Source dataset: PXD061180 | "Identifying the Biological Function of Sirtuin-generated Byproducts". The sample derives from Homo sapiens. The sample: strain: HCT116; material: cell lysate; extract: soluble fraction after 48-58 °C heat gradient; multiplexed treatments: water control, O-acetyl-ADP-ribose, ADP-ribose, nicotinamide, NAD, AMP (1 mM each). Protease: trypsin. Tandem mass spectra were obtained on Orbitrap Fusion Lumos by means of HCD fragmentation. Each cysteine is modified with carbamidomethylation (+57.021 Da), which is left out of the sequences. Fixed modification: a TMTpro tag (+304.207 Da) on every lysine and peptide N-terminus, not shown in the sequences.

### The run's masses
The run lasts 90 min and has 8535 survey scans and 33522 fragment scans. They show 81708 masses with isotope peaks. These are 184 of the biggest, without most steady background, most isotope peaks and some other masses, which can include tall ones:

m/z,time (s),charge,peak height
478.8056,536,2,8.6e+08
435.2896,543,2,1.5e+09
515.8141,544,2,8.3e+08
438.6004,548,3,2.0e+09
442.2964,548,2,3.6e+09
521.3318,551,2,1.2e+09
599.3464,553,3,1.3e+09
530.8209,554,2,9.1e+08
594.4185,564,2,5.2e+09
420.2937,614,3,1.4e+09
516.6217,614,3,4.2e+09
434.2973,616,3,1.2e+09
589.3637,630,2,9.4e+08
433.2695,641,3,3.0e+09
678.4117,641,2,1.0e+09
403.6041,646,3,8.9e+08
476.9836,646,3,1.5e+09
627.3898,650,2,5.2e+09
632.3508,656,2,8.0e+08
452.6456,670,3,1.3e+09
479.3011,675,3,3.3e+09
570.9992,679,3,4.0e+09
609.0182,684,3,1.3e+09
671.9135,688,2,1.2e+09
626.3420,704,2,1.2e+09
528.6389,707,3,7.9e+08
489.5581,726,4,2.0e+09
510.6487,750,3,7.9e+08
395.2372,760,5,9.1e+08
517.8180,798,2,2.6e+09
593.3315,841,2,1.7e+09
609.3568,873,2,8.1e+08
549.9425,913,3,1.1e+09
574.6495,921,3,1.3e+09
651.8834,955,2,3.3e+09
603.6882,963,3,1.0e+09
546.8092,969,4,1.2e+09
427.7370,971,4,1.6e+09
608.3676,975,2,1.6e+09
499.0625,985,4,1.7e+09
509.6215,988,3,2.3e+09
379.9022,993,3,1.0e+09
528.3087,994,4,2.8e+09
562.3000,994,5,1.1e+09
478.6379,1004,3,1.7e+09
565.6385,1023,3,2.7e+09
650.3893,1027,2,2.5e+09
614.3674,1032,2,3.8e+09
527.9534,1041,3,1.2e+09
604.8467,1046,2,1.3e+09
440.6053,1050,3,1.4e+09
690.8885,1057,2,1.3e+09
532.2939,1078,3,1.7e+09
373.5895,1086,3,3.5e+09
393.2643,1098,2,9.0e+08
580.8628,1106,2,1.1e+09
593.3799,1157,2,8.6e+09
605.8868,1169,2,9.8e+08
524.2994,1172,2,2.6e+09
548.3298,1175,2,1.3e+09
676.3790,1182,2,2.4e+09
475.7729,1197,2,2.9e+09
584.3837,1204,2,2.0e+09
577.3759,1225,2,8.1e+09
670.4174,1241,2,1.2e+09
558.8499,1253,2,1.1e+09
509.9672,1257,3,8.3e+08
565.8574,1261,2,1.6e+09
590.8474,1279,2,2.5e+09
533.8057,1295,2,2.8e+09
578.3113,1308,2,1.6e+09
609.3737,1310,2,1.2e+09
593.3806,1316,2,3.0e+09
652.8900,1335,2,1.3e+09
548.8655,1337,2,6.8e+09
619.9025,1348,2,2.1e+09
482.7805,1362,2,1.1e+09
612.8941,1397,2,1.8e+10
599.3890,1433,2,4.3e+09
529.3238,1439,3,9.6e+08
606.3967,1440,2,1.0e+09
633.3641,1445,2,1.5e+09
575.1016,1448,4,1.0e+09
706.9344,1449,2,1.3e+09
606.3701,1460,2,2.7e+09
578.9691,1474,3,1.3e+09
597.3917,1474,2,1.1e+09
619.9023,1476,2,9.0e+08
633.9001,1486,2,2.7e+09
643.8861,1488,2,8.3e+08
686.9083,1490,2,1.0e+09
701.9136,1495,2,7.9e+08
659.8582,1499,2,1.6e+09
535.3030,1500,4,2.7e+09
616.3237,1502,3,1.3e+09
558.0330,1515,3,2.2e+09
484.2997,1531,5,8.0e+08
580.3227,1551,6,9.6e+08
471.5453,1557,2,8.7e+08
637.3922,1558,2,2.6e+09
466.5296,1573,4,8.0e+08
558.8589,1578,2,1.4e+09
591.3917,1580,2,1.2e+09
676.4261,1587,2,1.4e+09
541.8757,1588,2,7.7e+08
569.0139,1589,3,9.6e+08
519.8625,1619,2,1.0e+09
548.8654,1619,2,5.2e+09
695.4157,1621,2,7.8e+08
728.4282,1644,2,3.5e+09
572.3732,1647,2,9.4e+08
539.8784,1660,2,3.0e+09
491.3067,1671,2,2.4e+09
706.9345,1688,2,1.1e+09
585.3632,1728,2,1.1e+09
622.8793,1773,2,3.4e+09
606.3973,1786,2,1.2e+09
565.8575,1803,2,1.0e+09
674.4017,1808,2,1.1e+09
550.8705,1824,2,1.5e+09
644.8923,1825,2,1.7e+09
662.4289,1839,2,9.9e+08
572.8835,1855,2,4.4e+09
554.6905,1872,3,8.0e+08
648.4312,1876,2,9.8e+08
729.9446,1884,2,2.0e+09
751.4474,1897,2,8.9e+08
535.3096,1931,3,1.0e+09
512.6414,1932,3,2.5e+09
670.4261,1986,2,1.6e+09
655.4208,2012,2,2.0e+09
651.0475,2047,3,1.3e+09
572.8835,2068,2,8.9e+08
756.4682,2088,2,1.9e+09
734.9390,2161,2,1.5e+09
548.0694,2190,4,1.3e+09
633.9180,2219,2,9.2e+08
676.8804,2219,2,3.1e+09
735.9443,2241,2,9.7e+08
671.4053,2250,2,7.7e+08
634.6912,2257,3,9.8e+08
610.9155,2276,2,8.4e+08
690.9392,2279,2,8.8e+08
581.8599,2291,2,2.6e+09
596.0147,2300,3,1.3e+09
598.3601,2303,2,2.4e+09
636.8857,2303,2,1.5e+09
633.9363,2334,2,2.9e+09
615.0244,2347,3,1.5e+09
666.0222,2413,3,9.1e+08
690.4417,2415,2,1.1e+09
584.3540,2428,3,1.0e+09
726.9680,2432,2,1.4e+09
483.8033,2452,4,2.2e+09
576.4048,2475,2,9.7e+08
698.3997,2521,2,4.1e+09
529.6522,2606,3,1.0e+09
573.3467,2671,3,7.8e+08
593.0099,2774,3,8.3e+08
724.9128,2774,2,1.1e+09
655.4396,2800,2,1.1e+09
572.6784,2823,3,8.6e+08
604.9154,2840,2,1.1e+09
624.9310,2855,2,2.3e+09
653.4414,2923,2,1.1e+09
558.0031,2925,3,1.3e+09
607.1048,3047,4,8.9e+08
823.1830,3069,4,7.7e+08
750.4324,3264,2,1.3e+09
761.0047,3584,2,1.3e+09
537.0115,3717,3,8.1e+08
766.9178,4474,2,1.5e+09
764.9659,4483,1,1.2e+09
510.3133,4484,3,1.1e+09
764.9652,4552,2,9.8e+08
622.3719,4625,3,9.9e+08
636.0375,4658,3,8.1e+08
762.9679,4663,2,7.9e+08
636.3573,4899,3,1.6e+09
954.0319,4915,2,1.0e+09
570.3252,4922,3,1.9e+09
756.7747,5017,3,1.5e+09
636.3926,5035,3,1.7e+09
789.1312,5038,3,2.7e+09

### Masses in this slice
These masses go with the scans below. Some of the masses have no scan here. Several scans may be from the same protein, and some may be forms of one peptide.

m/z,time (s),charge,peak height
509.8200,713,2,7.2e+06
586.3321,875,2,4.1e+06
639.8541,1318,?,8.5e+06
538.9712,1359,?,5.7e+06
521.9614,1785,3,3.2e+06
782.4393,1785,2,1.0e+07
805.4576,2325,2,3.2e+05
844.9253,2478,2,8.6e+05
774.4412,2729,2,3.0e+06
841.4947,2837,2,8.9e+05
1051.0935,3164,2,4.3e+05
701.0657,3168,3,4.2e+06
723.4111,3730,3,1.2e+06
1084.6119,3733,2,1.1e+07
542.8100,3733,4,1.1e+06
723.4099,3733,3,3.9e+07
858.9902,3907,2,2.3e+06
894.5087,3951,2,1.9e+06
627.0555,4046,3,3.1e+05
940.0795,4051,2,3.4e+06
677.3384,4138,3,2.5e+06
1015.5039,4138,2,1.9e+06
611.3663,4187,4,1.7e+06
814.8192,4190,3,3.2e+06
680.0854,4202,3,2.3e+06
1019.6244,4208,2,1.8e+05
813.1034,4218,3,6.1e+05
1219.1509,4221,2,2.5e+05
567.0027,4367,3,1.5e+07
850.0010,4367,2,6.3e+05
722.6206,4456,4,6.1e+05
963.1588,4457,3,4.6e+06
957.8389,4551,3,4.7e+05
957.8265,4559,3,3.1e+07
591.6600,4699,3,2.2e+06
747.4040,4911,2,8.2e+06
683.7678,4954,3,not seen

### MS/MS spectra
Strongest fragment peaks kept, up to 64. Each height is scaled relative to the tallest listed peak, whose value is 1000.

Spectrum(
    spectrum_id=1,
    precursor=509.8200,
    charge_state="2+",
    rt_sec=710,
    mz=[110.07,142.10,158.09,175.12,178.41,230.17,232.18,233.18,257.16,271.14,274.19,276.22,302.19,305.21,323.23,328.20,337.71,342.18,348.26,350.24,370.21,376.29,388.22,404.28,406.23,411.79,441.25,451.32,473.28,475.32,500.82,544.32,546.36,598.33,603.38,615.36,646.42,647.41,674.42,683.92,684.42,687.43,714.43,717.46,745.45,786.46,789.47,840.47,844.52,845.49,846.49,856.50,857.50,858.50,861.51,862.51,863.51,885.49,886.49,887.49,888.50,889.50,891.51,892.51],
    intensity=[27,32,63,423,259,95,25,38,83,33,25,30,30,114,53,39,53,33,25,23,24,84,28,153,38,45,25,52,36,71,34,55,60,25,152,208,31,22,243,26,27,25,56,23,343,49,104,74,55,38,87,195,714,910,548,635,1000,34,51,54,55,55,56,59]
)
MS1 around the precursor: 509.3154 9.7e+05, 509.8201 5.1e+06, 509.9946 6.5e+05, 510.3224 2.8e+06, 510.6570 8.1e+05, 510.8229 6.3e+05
Possible sequences:
- VAAGAAVR - near certain
From: RNA polymerase II subunit A C-terminal domain phosphatase (CTDP1, Q9Y5B0)
Peak annotations: 158.09 y1-NH3, 175.12 y1, 257.16 y2-NH3, 271.14 AAGA internal, 274.19 y2, 305.21 intact tag, 328.20 y3-NH3, 376.29 a1, 404.28 b1, 473.28 y5, 475.32 b2, 500.82 p-H2O^2+, 544.32 y6, 546.36 b3, 598.33 y7-NH3, 603.38 b4, 615.36 y7, 646.42 a5, 674.42 b5, 717.46 a6, 745.45 b6, 844.52 b7

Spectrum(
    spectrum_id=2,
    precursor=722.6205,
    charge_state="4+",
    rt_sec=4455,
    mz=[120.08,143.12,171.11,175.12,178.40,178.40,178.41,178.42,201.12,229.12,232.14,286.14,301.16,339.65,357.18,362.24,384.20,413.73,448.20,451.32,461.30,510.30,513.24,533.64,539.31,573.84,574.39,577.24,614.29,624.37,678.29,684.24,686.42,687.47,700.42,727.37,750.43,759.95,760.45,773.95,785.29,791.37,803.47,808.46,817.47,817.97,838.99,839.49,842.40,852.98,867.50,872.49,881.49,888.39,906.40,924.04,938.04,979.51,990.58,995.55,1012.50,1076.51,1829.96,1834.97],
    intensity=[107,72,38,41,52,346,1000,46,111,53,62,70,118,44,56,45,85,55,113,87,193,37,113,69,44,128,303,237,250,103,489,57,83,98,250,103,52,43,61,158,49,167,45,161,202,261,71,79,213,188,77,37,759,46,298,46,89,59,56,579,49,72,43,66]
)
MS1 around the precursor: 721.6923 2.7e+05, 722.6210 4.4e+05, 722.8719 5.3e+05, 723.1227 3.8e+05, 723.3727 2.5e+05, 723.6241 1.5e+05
Possible sequences:
- GVILTSDRPGVFSAGLDLTEM[Dioxidation]CGR - very likely
From: Enoyl-CoA delta isomerase 1, mitochondrial (ECI1, P42126)
Peak annotations: 120.08 imm. F, 175.12 y1, 232.14 y2, 286.14 GLD internal, 357.18 AGLD internal, 362.24 b1, 461.30 b2, 573.84 b8^2+, 574.39 b3, 684.24 y5, 687.47 b4, 700.42 b11^2+, 773.95 b12^2+, 785.29 y6, 808.46 b13-H2O^2+, 817.47 b13^2+, 817.97 b13^2+ M+1, 852.98 b14^2+, 872.49 b15-H2O^2+, 881.49 b15^2+, 938.04 b16^2+, 990.58 b7, 995.55 b17^2+

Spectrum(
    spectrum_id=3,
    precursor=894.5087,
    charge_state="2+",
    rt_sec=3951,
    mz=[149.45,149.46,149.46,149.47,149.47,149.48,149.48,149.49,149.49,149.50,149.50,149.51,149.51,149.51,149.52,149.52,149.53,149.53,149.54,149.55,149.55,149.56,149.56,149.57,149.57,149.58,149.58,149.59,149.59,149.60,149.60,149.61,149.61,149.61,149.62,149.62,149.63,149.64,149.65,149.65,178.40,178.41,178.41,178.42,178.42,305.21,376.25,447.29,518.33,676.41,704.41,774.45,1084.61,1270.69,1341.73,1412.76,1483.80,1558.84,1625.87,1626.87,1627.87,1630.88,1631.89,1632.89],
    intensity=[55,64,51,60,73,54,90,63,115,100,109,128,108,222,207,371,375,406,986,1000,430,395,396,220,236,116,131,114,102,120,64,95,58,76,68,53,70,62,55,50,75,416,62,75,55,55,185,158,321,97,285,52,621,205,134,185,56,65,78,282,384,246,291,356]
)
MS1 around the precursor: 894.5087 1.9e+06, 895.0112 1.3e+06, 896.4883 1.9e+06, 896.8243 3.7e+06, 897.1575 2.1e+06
Possible sequences:
- AAAWPNVAAVSITGR - likely
From: Triokinase/FMN cyclase (TKFC, Q3LXA3), if the peptide is right
Peak annotations: 305.21 intact tag, 376.25 b1, 447.29 b2, 518.33 b3, 676.41 a4, 704.41 b4, 774.45 y8, 1084.61 y11, 1270.69 y12, 1341.73 y13, 1412.76 y14

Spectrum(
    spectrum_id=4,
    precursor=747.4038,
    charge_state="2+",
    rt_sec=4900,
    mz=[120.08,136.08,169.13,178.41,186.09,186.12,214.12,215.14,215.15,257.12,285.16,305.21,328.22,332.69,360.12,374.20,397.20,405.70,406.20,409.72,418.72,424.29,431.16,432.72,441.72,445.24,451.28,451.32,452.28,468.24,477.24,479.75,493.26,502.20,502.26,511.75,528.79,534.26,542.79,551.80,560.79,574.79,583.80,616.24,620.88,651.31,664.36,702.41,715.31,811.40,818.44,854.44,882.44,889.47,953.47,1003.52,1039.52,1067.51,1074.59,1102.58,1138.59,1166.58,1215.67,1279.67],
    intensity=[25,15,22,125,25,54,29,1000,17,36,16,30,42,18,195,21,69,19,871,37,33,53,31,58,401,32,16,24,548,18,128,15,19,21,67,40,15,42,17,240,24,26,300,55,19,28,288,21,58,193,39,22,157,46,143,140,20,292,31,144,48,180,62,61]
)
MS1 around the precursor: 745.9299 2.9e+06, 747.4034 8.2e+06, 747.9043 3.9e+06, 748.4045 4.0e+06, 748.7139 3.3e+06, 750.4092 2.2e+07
Possible sequences:
- FPDM[Oxidation]AANVIPV - near certain
From: Coatomer subunit beta (COPB1, P53618)
Peak annotations: 120.08 imm. F, 186.09 AN internal, 186.12 NV-CO internal, 214.12 NV internal, 215.14 y2, 257.12 AAN internal, 285.16 ANV internal, 305.21 intact tag, 328.22 y3, 360.12 PDM[Oxidation] internal, 424.29 a1, 431.16 PDM[Oxidation]A internal, 452.28 b1, 502.20 PDM[Oxidation]AA internal, 616.24 PDM[Oxidation]AAN internal, 664.36 b3, 811.40 b4, 818.44 b5-CH4SO, 854.44 a5, 882.44 b5, 889.47 b6-CH4SO, 953.47 b6, 1003.52 b7-CH4SO, 1039.52 a7, 1067.51 b7, 1102.58 b8-CH4SO, 1138.59 a8, 1166.58 b8, 1215.67 b9-CH4SO, 1279.67 b9

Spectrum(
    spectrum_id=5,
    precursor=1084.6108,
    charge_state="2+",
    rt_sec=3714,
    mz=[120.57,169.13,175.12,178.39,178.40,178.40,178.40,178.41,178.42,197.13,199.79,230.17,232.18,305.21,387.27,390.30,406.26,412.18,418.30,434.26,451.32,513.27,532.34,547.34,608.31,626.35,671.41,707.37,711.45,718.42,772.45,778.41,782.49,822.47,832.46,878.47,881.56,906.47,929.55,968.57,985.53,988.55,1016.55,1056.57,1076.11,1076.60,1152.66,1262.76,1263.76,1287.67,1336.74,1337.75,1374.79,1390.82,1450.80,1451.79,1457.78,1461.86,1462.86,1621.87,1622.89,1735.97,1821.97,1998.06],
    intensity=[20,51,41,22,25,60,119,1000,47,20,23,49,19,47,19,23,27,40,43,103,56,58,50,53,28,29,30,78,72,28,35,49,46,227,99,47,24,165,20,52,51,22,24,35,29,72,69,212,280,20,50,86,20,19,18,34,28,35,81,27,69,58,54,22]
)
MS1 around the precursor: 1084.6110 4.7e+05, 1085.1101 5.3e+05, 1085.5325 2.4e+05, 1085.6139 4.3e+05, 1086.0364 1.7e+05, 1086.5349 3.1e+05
Possible sequences:
- ELCAQPGQVVAPGAVLVR - near certain
From: RNA polymerase II subunit A C-terminal domain phosphatase (CTDP1, Q9Y5B0)
Peak annotations: 175.12 y1, 305.21 intact tag, 387.27 y3, 406.26 a1, 434.26 b1, 547.34 b2, 707.37 b3, 711.45 y7, 778.41 b4, 782.49 y8, 878.47 a5, 881.56 y9, 906.47 b5, 1076.11 p-NH3^2+, 1076.60 p-NH3^2+ M+1, 1262.76 y13, 1263.76 y13 M+1, 1287.67 b9, 1390.82 y14, 1457.78 b11, 1461.86 y15, 1621.87 y16

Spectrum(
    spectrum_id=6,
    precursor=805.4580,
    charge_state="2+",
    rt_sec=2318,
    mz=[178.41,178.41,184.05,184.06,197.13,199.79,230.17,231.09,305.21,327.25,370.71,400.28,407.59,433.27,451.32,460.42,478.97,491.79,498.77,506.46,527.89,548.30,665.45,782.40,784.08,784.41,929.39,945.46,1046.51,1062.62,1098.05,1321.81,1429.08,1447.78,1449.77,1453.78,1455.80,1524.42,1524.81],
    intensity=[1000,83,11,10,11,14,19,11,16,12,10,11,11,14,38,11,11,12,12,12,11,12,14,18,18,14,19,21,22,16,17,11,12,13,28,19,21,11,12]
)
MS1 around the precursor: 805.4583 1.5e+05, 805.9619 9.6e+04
Possible sequences:
- QDSFYTLK - very likely
From: Ras-related protein Rab-31 (RAB31, Q13636)
Peak annotations: 305.21 intact tag, 433.27 b1, 451.32 y1, 548.30 b2, 665.45 y3, 782.40 b4, 945.46 b5, 1046.51 b6, 1062.62 y6

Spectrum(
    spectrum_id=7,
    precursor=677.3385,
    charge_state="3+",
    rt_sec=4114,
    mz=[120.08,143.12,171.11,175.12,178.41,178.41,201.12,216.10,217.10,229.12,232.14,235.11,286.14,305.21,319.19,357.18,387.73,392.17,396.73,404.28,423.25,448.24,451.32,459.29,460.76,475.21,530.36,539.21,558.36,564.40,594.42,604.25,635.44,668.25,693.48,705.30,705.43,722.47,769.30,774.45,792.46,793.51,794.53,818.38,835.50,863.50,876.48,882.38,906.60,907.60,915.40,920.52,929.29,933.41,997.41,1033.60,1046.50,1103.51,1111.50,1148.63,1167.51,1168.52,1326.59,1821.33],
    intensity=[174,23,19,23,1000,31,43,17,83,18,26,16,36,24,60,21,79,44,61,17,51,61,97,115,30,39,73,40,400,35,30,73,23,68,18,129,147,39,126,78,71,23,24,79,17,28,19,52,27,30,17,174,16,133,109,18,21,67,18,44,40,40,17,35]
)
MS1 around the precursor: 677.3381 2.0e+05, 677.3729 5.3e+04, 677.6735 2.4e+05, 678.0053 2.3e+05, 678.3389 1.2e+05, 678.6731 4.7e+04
Possible sequences:
- PGVFSAGLDLTEM[Oxidation]CGR - near certain
From: Enoyl-CoA delta isomerase 1, mitochondrial (ECI1, P42126)
Peak annotations: 120.08 imm. F, 143.12 GL-CO internal, 171.11 GL internal, 175.12 y1, 201.12 LD-CO internal, 216.10 SAG internal, 217.10 FS-H2O internal, 229.12 LD internal, 232.14 y2, 235.11 FS internal, 286.14 GLD internal, 305.21 intact tag, 357.18 AGLD internal, 392.17 y3, 459.29 b2, 475.21 y4-CH4SO, 530.36 a3, 539.21 y4, 558.36 b3, 604.25 y5-CH4SO, 668.25 y5, 705.30 y6-CH4SO, 705.43 b4, 769.30 y6, 774.45 b5-H2O, 792.46 b5, 818.38 y7-CH4SO, 835.50 a6, 863.50 b6, 882.38 y7, 920.52 b7, 933.41 y8-CH4SO, 997.41 y8, 1033.60 b8, 1046.50 y9-CH4SO, 1103.51 y10-CH4SO, 1148.63 b9, 1167.51 y10, 1168.52 y10 M+1

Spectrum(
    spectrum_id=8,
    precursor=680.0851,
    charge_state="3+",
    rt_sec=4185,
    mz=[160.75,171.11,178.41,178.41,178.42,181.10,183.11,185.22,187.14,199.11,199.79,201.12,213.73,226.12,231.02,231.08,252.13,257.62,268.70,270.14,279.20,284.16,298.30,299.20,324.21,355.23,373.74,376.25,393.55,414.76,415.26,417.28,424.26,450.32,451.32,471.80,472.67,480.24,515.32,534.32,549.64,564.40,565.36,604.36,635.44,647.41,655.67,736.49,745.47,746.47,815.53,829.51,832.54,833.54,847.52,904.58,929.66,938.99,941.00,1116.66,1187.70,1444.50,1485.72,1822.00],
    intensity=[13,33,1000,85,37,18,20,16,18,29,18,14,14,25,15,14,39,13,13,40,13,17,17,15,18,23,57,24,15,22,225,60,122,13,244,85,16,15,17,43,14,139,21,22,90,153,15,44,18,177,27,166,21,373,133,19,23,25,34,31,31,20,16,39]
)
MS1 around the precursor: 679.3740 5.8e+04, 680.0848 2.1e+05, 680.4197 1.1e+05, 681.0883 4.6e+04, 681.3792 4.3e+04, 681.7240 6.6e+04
Possible sequences:
- AGTLVTLSSAPTAIK - near certain
From: Coatomer subunit beta (COPB1, P53618)
Peak annotations: 171.11 PT-CO internal, 181.10 PT-H2O internal, 183.11 VT-H2O internal, 199.11 PT internal, 201.12 VT internal, 252.13 APT-H2O internal, 270.14 APT internal, 376.25 b1, 415.26 b2-H2O, 417.28 y5^2+, 451.32 y1, 534.32 b3, 564.40 y2, 635.44 y3, 647.41 b4, 736.49 y4, 746.47 b5, 815.53 y5-H2O, 829.51 b6-H2O, 833.54 y5, 847.52 b6, 904.58 y6, 1116.66 b9-H2O, 1187.70 b10-H2O

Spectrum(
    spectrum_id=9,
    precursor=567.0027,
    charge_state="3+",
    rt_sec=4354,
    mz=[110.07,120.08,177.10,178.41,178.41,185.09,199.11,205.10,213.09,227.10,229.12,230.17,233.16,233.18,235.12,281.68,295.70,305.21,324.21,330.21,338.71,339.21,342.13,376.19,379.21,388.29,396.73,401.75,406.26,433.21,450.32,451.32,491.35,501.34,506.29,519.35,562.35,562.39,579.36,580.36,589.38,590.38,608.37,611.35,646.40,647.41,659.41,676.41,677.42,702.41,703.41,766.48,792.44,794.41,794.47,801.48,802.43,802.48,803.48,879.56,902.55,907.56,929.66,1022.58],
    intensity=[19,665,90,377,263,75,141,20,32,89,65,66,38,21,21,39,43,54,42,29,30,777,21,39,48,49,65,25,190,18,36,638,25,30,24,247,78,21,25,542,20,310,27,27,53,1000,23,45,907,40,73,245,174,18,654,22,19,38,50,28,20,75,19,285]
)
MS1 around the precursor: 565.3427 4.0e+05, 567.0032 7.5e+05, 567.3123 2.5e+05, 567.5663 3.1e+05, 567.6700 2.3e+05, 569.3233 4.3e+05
Possible sequences:
- TIAGFLDPEK - near certain
From: RNA polymerase II subunit A C-terminal domain phosphatase (CTDP1, Q9Y5B0)
Peak annotations: 120.08 imm. F, 177.10 GF-CO internal, 185.09 DP-CO internal, 199.11 PE-CO internal, 205.10 GF internal, 213.09 DP internal, 227.10 PE internal, 229.12 LD internal, 281.68 y2-H2O^2+, 305.21 intact tag, 330.21 y3-H2O^2+, 339.21 y3^2+, 342.13 DPE internal, 376.19 FLD internal, 396.73 y4^2+, 406.26 b1, 433.21 GFLD internal, 451.32 y1, 491.35 a2, 501.34 b2-H2O, 519.35 b2, 562.35 y2-H2O, 562.39 a3, 580.36 y2, 590.38 b3, 647.41 b4, 659.41 y3-H2O, 677.42 y3, 766.48 a5, 792.44 y4, 794.47 b5, 879.56 a6, 907.56 b6, 1022.58 b7

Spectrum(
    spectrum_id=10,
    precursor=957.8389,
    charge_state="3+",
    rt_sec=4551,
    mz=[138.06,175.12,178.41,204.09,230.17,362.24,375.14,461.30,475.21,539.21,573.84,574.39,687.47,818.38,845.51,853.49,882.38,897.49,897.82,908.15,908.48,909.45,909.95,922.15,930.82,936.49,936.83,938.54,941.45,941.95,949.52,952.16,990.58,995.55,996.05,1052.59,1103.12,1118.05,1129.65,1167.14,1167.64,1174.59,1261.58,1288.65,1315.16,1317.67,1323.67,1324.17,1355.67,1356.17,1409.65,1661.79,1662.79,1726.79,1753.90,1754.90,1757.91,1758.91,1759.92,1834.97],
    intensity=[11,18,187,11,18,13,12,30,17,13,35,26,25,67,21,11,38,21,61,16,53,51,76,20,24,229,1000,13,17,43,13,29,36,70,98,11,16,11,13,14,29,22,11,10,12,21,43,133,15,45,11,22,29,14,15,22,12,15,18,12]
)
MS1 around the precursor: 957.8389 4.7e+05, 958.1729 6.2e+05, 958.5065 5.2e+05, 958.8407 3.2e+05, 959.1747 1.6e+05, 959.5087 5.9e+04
Compared with scan 7, this peptide measures about 841.50 Da heavier. Shared peaks include that scan's y1, y4 and y7.
Possible sequences:
- GVILTSDRPGVFSAGLDLTEM[Oxidation]CGR - likely
From: Enoyl-CoA delta isomerase 1, mitochondrial (ECI1, P42126), if the peptide is right
Peak annotations: 175.12 y1, 362.24 b1, 375.14 y3-NH3, 461.30 b2, 475.21 y4-CH4SO, 539.21 y4, 573.84 b8^2+, 574.39 b3, 687.47 b4, 818.38 y7-CH4SO, 882.38 y7, 909.45 y17-CH4SO^2+, 909.95 y17-CH4SO^2+ M+1, 936.49 p-CH4SO^3+, 941.45 y17^2+, 952.16 p-NH3^3+, 990.58 b7, 995.55 b17^2+, 996.05 b17^2+ M+1, 1129.65 b8-NH3, 1167.14 b20^2+, 1167.64 b20^2+ M+1, 1261.58 y12-CH4SO, 1661.79 y16-CH4SO, 1662.79 y16-CH4SO M+1

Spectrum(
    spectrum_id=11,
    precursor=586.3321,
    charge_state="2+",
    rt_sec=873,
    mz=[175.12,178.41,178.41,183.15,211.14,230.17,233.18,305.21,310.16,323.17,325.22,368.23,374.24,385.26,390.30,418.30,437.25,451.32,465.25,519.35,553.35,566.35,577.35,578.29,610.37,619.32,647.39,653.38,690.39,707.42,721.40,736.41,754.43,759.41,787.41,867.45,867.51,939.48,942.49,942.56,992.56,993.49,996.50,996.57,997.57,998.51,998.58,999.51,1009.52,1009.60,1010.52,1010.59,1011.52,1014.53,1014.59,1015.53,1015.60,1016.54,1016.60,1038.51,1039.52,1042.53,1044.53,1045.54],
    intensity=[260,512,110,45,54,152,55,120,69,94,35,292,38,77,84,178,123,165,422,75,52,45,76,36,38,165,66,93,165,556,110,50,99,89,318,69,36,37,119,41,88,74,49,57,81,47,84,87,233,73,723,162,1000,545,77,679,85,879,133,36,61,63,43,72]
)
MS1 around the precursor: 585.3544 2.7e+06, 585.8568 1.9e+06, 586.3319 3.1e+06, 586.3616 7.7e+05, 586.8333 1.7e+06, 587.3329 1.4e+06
Possible sequences:
- CPGPAPLR - very likely
From: RNA polymerase II subunit A C-terminal domain phosphatase (CTDP1, Q9Y5B0)
Peak annotations: 175.12 y1, 305.21 intact tag, 323.17 PGPA internal, 368.23 y3-NH3, 385.26 y3, 437.25 a1, 465.25 b1, 553.35 y5, 610.37 y6, 619.32 b3, 690.39 y7-NH3, 707.42 y7, 759.41 a5, 787.41 b5

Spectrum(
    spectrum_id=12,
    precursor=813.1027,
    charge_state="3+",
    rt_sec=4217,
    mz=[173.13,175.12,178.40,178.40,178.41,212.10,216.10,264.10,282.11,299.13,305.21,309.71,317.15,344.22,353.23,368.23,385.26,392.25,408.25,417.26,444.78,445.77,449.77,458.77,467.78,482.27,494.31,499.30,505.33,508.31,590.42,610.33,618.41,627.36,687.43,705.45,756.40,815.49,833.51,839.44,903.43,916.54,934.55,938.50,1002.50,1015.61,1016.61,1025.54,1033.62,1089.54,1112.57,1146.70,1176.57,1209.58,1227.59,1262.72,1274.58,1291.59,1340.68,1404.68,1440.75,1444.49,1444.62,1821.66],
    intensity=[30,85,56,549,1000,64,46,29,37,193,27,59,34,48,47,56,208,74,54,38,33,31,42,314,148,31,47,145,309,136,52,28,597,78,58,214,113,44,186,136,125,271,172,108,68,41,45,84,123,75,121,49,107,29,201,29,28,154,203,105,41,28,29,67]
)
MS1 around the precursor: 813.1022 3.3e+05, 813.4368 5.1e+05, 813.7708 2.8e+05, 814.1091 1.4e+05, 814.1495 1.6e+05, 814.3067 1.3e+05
Possible sequences:
- SLISQTVIDSSVM[Oxidation]EQNPLR - near certain
From: Protein prenyltransferase alpha subunit repeat-containing protein 1 (PTAR1, Q7Z6K3)
Peak annotations: 175.12 y1, 212.10 NP internal, 216.10 SQ internal, 299.13 SQT-H2O internal, 305.21 intact tag, 317.15 SQT internal, 368.23 y3-NH3, 385.26 y3, 392.25 b1, 482.27 y4-NH3, 499.30 y4, 505.33 b2, 590.42 a3, 610.33 y5-NH3, 618.41 b3, 627.36 y5, 687.43 b4-H2O, 705.45 b4, 756.40 y6, 815.49 b5-H2O, 833.51 b5, 839.44 y7-CH4SO, 903.43 y7, 916.54 b6-H2O, 934.55 b6, 938.50 y8-CH4SO, 1002.50 y8, 1015.61 b7-H2O, 1016.61 b7-H2O M+1, 1025.54 y9-CH4SO, 1033.62 b7, 1089.54 y9, 1112.57 y10-CH4SO, 1146.70 b8, 1176.57 y10, 1227.59 y11-CH4SO, 1291.59 y11, 1340.68 y12-CH4SO, 1404.68 y12

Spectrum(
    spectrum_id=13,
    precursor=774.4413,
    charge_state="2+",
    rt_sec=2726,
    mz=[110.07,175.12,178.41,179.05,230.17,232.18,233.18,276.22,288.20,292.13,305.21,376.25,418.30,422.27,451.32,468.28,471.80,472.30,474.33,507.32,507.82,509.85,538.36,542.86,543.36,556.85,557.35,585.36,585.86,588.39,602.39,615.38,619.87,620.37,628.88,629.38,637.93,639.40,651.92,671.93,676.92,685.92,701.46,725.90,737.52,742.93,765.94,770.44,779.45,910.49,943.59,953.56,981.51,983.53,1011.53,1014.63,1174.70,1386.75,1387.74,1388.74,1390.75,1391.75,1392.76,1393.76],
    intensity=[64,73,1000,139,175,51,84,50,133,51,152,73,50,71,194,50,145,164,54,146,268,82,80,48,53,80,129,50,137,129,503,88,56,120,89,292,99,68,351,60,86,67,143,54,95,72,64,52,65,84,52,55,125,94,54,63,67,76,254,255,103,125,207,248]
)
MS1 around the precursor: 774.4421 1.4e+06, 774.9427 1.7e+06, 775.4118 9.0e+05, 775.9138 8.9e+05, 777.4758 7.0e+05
Possible sequences:
- SSWLMTSK - likely
From: DNA excision repair protein ERCC-6-like (ERCC6L, Q2NKX8), if the peptide is right
Peak annotations: 305.21 intact tag, 451.32 y1, 538.36 y2, 639.40 y3, 765.94 p-NH3^2+, 770.44 y4

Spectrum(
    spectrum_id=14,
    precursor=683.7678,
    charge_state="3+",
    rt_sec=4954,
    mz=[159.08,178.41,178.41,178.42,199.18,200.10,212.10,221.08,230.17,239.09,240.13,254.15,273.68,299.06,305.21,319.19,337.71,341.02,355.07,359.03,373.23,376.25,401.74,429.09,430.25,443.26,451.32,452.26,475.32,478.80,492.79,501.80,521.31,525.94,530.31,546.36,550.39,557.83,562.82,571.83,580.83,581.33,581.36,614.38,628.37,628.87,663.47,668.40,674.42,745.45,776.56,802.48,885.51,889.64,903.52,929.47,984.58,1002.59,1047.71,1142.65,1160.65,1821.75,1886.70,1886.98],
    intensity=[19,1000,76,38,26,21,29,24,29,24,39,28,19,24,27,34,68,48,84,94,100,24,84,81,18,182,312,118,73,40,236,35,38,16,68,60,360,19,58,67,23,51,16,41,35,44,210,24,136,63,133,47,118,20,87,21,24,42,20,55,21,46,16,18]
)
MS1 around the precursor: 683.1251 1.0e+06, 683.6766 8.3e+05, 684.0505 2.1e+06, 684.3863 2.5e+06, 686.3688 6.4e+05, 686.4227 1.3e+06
Possible sequences:
- AVAQAGTVGTLLIVK - near certain
From: Triokinase/FMN cyclase (TKFC, Q3LXA3)
Peak annotations: 305.21 intact tag, 376.25 b1, 451.32 y1, 475.32 b2, 546.36 b3, 550.39 y2, 663.47 y3, 674.42 b4, 745.45 b5, 776.56 y4, 802.48 b6, 885.51 b7-H2O, 889.64 y5, 903.52 b7, 984.58 b8-H2O, 1002.59 b8, 1047.71 y7, 1142.65 b10-H2O, 1160.65 b10

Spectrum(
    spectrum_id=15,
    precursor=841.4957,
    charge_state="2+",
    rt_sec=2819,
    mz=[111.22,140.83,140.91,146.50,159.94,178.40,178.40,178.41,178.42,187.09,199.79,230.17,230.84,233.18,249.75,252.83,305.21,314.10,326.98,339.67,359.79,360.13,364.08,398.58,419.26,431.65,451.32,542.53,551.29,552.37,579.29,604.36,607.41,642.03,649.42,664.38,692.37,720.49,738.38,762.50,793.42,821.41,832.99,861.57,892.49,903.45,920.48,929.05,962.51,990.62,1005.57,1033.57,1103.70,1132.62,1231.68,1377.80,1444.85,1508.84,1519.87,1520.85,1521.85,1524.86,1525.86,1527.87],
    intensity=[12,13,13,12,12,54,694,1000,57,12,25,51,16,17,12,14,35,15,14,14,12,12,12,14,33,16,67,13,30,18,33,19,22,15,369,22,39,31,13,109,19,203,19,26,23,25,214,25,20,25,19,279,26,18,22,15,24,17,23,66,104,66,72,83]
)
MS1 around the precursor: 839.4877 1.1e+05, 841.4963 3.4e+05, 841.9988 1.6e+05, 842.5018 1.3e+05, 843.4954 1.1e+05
Possible sequences:
- NCLEVLPTK - near certain
From: E3 ubiquitin-protein ligase UBR5 (UBR5, O95071)
Peak annotations: 305.21 intact tag, 419.26 b1, 451.32 y1, 551.29 a2, 552.37 y2, 579.29 b2, 649.42 y3, 664.38 a3, 692.37 b3, 762.50 y4, 793.42 a4, 821.41 b4, 832.99 p-NH3^2+, 861.57 y5, 892.49 a5, 903.45 b5-NH3, 920.48 b5, 990.62 y6, 1005.57 a6, 1033.57 b6, 1103.70 y7

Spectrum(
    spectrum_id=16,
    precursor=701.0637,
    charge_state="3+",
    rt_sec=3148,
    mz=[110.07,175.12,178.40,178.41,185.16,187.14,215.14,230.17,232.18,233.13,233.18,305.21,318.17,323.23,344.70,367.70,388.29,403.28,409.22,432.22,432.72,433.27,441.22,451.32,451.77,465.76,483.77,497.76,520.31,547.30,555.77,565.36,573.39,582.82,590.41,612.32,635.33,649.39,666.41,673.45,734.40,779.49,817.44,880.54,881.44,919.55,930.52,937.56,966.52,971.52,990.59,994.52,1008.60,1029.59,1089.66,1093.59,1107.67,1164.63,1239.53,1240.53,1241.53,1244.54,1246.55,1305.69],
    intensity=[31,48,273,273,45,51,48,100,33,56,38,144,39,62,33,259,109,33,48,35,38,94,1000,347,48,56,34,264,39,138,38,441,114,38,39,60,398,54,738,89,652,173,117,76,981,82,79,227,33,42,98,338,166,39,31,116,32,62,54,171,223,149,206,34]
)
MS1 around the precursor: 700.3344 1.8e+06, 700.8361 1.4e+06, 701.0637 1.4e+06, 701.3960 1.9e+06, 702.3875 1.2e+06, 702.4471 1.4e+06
Possible sequences:
- QSDVM[Oxidation]IVAGTLTNK - near certain
From: NADH dehydrogenase [ubiquinone] iron-sulfur protein 7, mitochondrial (NDUFS7, O75251)
Peak annotations: 187.14 TL-CO internal, 215.14 TL internal, 305.21 intact tag, 433.27 b1, 451.32 y1, 520.31 b2, 565.36 y2, 635.33 b3, 649.39 y3-NH3, 666.41 y3, 734.40 b4, 779.49 y4, 817.44 b5-CH4SO, 880.54 y5, 881.44 b5, 919.55 y6-H2O, 930.52 b6-CH4SO, 937.56 y6, 966.52 a6, 990.59 y7-H2O, 994.52 b6, 1008.60 y7, 1029.59 b7-CH4SO, 1089.66 y8-H2O, 1093.59 b7, 1107.67 y8, 1164.63 b8

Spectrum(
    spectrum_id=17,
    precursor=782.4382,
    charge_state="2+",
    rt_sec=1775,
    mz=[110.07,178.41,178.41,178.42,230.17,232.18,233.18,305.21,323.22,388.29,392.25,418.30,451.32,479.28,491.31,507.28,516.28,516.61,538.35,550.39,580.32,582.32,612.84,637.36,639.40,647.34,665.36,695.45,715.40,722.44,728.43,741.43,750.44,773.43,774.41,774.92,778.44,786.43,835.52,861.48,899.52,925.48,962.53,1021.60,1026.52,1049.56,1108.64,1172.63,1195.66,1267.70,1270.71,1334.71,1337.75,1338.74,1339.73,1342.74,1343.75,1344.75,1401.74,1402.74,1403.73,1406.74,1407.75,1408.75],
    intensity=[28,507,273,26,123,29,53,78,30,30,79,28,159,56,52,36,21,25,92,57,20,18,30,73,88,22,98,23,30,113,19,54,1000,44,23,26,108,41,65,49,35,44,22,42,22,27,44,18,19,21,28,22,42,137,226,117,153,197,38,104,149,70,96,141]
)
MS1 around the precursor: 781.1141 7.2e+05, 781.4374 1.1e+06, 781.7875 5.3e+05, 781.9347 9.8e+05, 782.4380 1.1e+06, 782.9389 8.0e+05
Possible sequences:
- SSWLM[Oxidation]TSK - near certain
From: DNA excision repair protein ERCC-6-like (ERCC6L, Q2NKX8)
Peak annotations: 305.21 intact tag, 392.25 b1, 451.32 y1, 479.28 b2, 538.35 y2, 637.36 a3, 639.40 y3, 647.34 b3-H2O, 665.36 b3, 722.44 y4-CH4SO, 750.44 p-CH4SO^2+, 773.43 p-H2O^2+, 778.44 b4, 786.43 y4, 835.52 y5-CH4SO, 861.48 b5-CH4SO, 899.52 y5, 925.48 b5, 962.53 b6-CH4SO, 1021.60 y6-CH4SO, 1026.52 b6, 1049.56 b7-CH4SO, 1108.64 y7-CH4SO, 1172.63 y7

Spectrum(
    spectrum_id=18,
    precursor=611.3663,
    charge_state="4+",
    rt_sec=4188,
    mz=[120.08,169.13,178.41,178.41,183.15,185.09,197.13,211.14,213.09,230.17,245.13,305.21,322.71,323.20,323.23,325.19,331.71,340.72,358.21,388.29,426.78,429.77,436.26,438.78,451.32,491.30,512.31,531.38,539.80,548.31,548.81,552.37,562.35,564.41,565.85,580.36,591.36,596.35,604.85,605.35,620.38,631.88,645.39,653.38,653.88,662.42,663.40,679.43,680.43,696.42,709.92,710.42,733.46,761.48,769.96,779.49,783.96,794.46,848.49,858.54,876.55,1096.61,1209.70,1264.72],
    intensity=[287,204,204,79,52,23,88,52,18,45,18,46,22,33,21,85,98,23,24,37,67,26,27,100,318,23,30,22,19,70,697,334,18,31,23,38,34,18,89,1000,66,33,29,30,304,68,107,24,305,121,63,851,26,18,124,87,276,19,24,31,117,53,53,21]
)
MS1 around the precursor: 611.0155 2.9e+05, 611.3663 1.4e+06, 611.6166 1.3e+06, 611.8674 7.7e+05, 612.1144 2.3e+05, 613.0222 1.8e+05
Possible sequences:
- KDEDIPLFPVQTK - near certain
From: ATP-dependent RNA helicase DDX24 (DDX24, Q9GZR7)
Peak annotations: 120.08 imm. F, 169.13 PV-CO internal, 183.15 IP-CO internal, 197.13 PV internal, 211.14 IP internal, 245.13 FP internal, 305.21 intact tag, 325.19 PVQ internal, 331.71 y3-H2O^2+, 340.72 y3^2+, 358.21 PLF internal, 426.78 b2^2+, 429.77 y5-H2O^2+, 438.78 y5^2+, 451.32 y1, 491.30 b3^2+, 512.31 y6^2+, 539.80 b4-H2O^2+, 548.81 b4^2+, 552.37 y2, 596.35 b5-H2O^2+, 605.35 b5^2+, 653.88 b6^2+, 662.42 y3-H2O, 663.40 y3-NH3, 680.43 y3, 710.42 b7^2+, 761.48 y4-H2O, 779.49 y4, 783.96 b8^2+, 858.54 y5-H2O, 876.55 y5, 1096.61 b4, 1209.70 b5

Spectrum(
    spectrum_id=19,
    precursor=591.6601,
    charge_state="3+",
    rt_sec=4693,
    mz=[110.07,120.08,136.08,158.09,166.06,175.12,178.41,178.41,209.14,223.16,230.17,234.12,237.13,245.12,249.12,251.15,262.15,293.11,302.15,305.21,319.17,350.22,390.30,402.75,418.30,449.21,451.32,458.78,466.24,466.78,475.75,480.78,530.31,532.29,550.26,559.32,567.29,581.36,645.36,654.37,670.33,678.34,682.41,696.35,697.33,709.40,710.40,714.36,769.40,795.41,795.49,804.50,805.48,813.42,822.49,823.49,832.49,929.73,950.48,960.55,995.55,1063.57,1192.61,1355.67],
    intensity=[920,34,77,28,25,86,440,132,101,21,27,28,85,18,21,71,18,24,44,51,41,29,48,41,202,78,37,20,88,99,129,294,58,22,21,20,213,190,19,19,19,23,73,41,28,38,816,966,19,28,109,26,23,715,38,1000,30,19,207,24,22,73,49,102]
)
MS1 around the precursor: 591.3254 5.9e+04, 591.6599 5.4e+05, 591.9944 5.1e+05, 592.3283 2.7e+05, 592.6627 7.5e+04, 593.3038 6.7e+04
Possible sequences:
- LYELHVFTFGSR - near certain
From: RNA polymerase II subunit A C-terminal domain phosphatase (CTDP1, Q9Y5B0)
Peak annotations: 110.07 imm. H, 120.08 imm. F, 136.08 imm. Y, 158.09 y1-NH3, 175.12 y1, 209.14 HV-CO internal, 223.16 LH-CO internal, 237.13 HV internal, 245.12 y2-NH3, 249.12 FT internal, 251.15 LH internal, 262.15 y2, 293.11 YE internal, 302.15 y3-NH3, 305.21 intact tag, 319.17 y3, 350.22 LHV internal, 390.30 a1, 418.30 b1, 449.21 y4-NH3, 466.24 y4, 475.75 y8^2+, 480.78 b5^2+, 530.31 b6^2+, 532.29 y9^2+, 550.26 y5-NH3, 567.29 y5, 581.36 b2, 645.36 b8-H2O^2+, 654.37 b8^2+, 678.34 y11^2+, 682.41 a3, 696.35 y6-H2O, 697.33 y6-NH3, 710.40 b3, 714.36 y6, 795.41 y7-H2O, 795.49 a4, 805.48 b4-H2O, 813.42 y7, 823.49 b4, 950.48 y8, 960.55 b5, 1063.57 y9, 1192.61 y10, 1355.67 y11

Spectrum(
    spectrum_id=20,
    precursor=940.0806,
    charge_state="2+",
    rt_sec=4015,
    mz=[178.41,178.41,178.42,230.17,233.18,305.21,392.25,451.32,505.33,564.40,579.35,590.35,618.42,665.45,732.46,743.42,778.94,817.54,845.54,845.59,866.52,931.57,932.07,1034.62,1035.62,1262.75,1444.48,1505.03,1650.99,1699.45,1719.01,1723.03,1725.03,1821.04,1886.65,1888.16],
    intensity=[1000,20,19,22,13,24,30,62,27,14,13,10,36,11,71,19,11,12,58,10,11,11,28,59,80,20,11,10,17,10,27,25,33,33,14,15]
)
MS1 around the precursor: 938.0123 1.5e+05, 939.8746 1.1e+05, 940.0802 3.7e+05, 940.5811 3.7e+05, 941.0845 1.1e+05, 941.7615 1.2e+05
Possible sequences:
- SLINLPANSTIK - near certain
From: E3 ubiquitin-protein ligase UBR5 (UBR5, O95071)
Peak annotations: 305.21 intact tag, 392.25 b1, 451.32 y1, 505.33 b2, 564.40 y2, 618.42 b3, 665.45 y3, 732.46 b4, 817.54 a5, 845.54 b5, 866.52 y5, 931.57 p-NH3^2+, 1034.62 y7

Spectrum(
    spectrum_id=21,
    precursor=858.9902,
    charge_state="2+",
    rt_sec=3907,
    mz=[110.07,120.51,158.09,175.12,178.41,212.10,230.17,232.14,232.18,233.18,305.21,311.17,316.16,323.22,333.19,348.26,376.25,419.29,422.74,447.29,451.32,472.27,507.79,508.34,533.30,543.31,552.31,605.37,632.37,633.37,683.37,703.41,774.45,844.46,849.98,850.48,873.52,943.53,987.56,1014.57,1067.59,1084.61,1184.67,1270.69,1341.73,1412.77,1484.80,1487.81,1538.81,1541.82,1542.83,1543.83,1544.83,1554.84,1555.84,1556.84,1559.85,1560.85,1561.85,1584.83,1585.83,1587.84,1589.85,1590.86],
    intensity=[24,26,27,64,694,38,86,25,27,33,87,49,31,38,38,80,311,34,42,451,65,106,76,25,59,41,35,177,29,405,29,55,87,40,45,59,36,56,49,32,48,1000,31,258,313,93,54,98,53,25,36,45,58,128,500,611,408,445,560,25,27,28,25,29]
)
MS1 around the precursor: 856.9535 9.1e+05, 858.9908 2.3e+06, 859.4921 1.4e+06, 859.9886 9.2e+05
Possible sequences:
- AAWPNVAAVSITGR - near certain
From: Triokinase/FMN cyclase (TKFC, Q3LXA3)
Peak annotations: 158.09 y1-NH3, 175.12 y1, 212.10 PN internal, 232.14 y2, 305.21 intact tag, 311.17 PNV internal, 316.16 y3-NH3, 333.19 y3, 348.26 a1, 376.25 b1, 419.29 a2, 447.29 b2, 533.30 y5, 552.31 PNVAAV internal, 605.37 a3, 632.37 y6, 633.37 b3, 703.41 y7, 774.45 y8, 844.46 b5, 849.98 p-H2O^2+, 850.48 p-NH3^2+, 873.52 y9, 943.53 b6, 987.56 y10, 1014.57 b7, 1067.59 b8-H2O, 1084.61 y11, 1184.67 b9, 1270.69 y12, 1341.73 y13

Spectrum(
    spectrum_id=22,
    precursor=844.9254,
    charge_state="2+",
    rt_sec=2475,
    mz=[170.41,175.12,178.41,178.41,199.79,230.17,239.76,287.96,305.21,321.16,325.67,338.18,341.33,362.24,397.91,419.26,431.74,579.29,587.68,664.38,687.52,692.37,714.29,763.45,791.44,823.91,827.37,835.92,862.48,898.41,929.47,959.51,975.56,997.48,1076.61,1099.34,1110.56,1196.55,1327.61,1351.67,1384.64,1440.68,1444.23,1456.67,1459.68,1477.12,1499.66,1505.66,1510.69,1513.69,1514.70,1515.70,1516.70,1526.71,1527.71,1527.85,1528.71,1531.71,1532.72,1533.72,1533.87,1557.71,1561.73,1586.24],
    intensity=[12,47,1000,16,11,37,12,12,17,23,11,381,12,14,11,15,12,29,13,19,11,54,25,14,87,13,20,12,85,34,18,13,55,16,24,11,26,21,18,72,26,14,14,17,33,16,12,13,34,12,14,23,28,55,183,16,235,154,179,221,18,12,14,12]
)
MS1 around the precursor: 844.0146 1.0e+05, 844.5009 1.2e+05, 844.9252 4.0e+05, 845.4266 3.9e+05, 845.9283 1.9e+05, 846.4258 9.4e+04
Possible sequences:
- GGCLVALTCDYR - near certain
From: Enoyl-CoA delta isomerase 1, mitochondrial (ECI1, P42126)
Peak annotations: 175.12 y1, 305.21 intact tag, 321.16 y2-NH3, 338.18 y2, 362.24 b1, 419.26 b2, 579.29 b3, 664.38 a4, 692.37 b4, 714.29 y5, 763.45 a5, 791.44 b5, 827.37 y6, 835.92 p-H2O^2+, 862.48 b6, 898.41 y7, 975.56 b7, 997.48 y8, 1076.61 b8, 1110.56 y9, 1327.61 y11, 1351.67 b10

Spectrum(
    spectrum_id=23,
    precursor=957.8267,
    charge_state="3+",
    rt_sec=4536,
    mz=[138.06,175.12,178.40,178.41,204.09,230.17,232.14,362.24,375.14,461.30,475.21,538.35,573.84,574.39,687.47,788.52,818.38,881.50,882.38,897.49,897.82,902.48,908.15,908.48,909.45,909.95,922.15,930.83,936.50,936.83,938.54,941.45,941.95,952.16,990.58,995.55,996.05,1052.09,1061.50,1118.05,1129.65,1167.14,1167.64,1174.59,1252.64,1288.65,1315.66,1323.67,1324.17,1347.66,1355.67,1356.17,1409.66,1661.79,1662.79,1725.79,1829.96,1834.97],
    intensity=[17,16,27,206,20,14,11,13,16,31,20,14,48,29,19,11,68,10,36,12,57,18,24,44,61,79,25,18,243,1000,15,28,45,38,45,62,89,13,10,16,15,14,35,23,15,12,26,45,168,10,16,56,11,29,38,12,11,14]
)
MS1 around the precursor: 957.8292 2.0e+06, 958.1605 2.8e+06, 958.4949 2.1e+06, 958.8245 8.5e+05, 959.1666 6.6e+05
Compared with scan 7, this peptide measures about 841.46 Da heavier. Recurring here: scan 7's y1, y2 and y7.
Possible sequences:
- GVILTSDRPGVFSAGLDLTEM[Oxidation]CGR - very likely
From: Enoyl-CoA delta isomerase 1, mitochondrial (ECI1, P42126)
Peak annotations: 175.12 y1, 232.14 y2, 362.24 b1, 375.14 y3-NH3, 461.30 b2, 475.21 y4-CH4SO, 573.84 b8^2+, 574.39 b3, 687.47 b4, 788.52 b5, 818.38 y7-CH4SO, 881.50 b15^2+, 882.38 y7, 909.45 y17-CH4SO^2+, 909.95 y17-CH4SO^2+ M+1, 936.50 p-CH4SO^3+, 941.45 y17^2+, 941.95 y17^2+ M+1, 952.16 p-NH3^3+, 990.58 b7, 995.55 b17^2+, 996.05 b17^2+ M+1, 1052.09 b18^2+, 1129.65 b8-NH3, 1167.14 b20^2+, 1167.64 b20^2+ M+1, 1661.79 y16-CH4SO, 1662.79 y16-CH4SO M+1, 1725.79 y16

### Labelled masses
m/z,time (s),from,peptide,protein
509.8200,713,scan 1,VAAGAAVR,CTDP1
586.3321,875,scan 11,CPGPAPLR,CTDP1
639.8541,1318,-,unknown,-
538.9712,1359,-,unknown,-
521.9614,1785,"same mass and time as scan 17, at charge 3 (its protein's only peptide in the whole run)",SSWLM[Oxidation]TSK,ERCC6L (rests on one peptide)
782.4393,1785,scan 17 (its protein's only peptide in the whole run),SSWLM[Oxidation]TSK,ERCC6L (rests on one peptide)
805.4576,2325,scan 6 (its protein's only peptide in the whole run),QDSFYTLK,RAB31 (rests on one peptide)
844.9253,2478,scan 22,GGCLVALTCDYR,ECI1
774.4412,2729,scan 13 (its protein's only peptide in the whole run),SSWLMTSK (uncertain),"ERCC6L, if the peptide is right (rests on one peptide)"
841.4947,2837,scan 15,NCLEVLPTK,UBR5
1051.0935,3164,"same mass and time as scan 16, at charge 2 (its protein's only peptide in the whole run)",QSDVM[Oxidation]IVAGTLTNK,NDUFS7 (rests on one peptide)
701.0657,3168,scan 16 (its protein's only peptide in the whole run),QSDVM[Oxidation]IVAGTLTNK,NDUFS7 (rests on one peptide)
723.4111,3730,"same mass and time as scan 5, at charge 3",ELCAQPGQVVAPGAVLVR,CTDP1
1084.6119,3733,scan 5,ELCAQPGQVVAPGAVLVR,CTDP1
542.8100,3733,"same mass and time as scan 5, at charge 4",ELCAQPGQVVAPGAVLVR,CTDP1
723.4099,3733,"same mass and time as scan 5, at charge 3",ELCAQPGQVVAPGAVLVR,CTDP1
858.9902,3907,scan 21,AAWPNVAAVSITGR,TKFC
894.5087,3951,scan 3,AAAWPNVAAVSITGR (uncertain),"TKFC, if the peptide is right"
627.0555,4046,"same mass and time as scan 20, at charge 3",SLINLPANSTIK,UBR5
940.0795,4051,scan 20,SLINLPANSTIK,UBR5
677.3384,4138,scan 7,PGVFSAGLDLTEM[Oxidation]CGR,ECI1
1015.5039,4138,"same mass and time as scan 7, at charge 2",PGVFSAGLDLTEM[Oxidation]CGR,ECI1
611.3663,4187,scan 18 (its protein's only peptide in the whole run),KDEDIPLFPVQTK,DDX24 (rests on one peptide)
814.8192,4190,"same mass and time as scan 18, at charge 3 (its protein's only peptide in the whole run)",KDEDIPLFPVQTK,DDX24 (rests on one peptide)
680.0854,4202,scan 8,AGTLVTLSSAPTAIK,COPB1
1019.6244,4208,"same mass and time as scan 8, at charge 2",AGTLVTLSSAPTAIK,COPB1
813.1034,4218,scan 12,SLISQTVIDSSVM[Oxidation]EQNPLR,PTAR1
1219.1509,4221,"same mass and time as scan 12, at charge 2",SLISQTVIDSSVM[Oxidation]EQNPLR,PTAR1
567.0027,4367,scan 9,TIAGFLDPEK,CTDP1
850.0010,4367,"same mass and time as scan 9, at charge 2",TIAGFLDPEK,CTDP1
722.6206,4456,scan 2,GVILTSDRPGVFSAGLDLTEM[Dioxidation]CGR,ECI1
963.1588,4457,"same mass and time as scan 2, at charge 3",GVILTSDRPGVFSAGLDLTEM[Dioxidation]CGR,ECI1
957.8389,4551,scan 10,GVILTSDRPGVFSAGLDLTEM[Oxidation]CGR (uncertain),"ECI1, if the peptide is right"
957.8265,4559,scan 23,GVILTSDRPGVFSAGLDLTEM[Oxidation]CGR,ECI1
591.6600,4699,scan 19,LYELHVFTFGSR,CTDP1
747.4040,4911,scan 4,FPDM[Oxidation]AANVIPV,COPB1
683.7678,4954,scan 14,AVAQAGTVGTLLIVK,TKFC

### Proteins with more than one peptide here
- Scans 1, 5, 9, 11 and 19: 5 peptides of RNA polymerase II subunit A C-terminal domain phosphatase (CTDP1, Q9Y5B0). These scans cover residues 24-31, 37-44, 93-110, 239-250 and 255-264 of its 961 residues.
- Scans 2, 7, 22 and 23: 3 peptides of Enoyl-CoA delta isomerase 1, mitochondrial (ECI1, P42126). These scans cover residues 93-116 and 153-164 of its 302 residues. Scan 10 may belong here too.
- Scans 4 and 8: 2 peptides of Coatomer subunit beta (COPB1, P53618). These scans cover residues 265-279 and 394-404 of its 953 residues.
- Scans 14 and 21: 2 peptides of Triokinase/FMN cyclase (TKFC, Q3LXA3). These scans cover residues 95-109 and 334-347 of its 575 residues. Scan 3 may belong here too.
- Scans 15 and 20: 2 peptides of E3 ubiquitin-protein ligase UBR5 (UBR5, O95071). These scans cover residues 850-861 and 2093-2101 of its 2799 residues.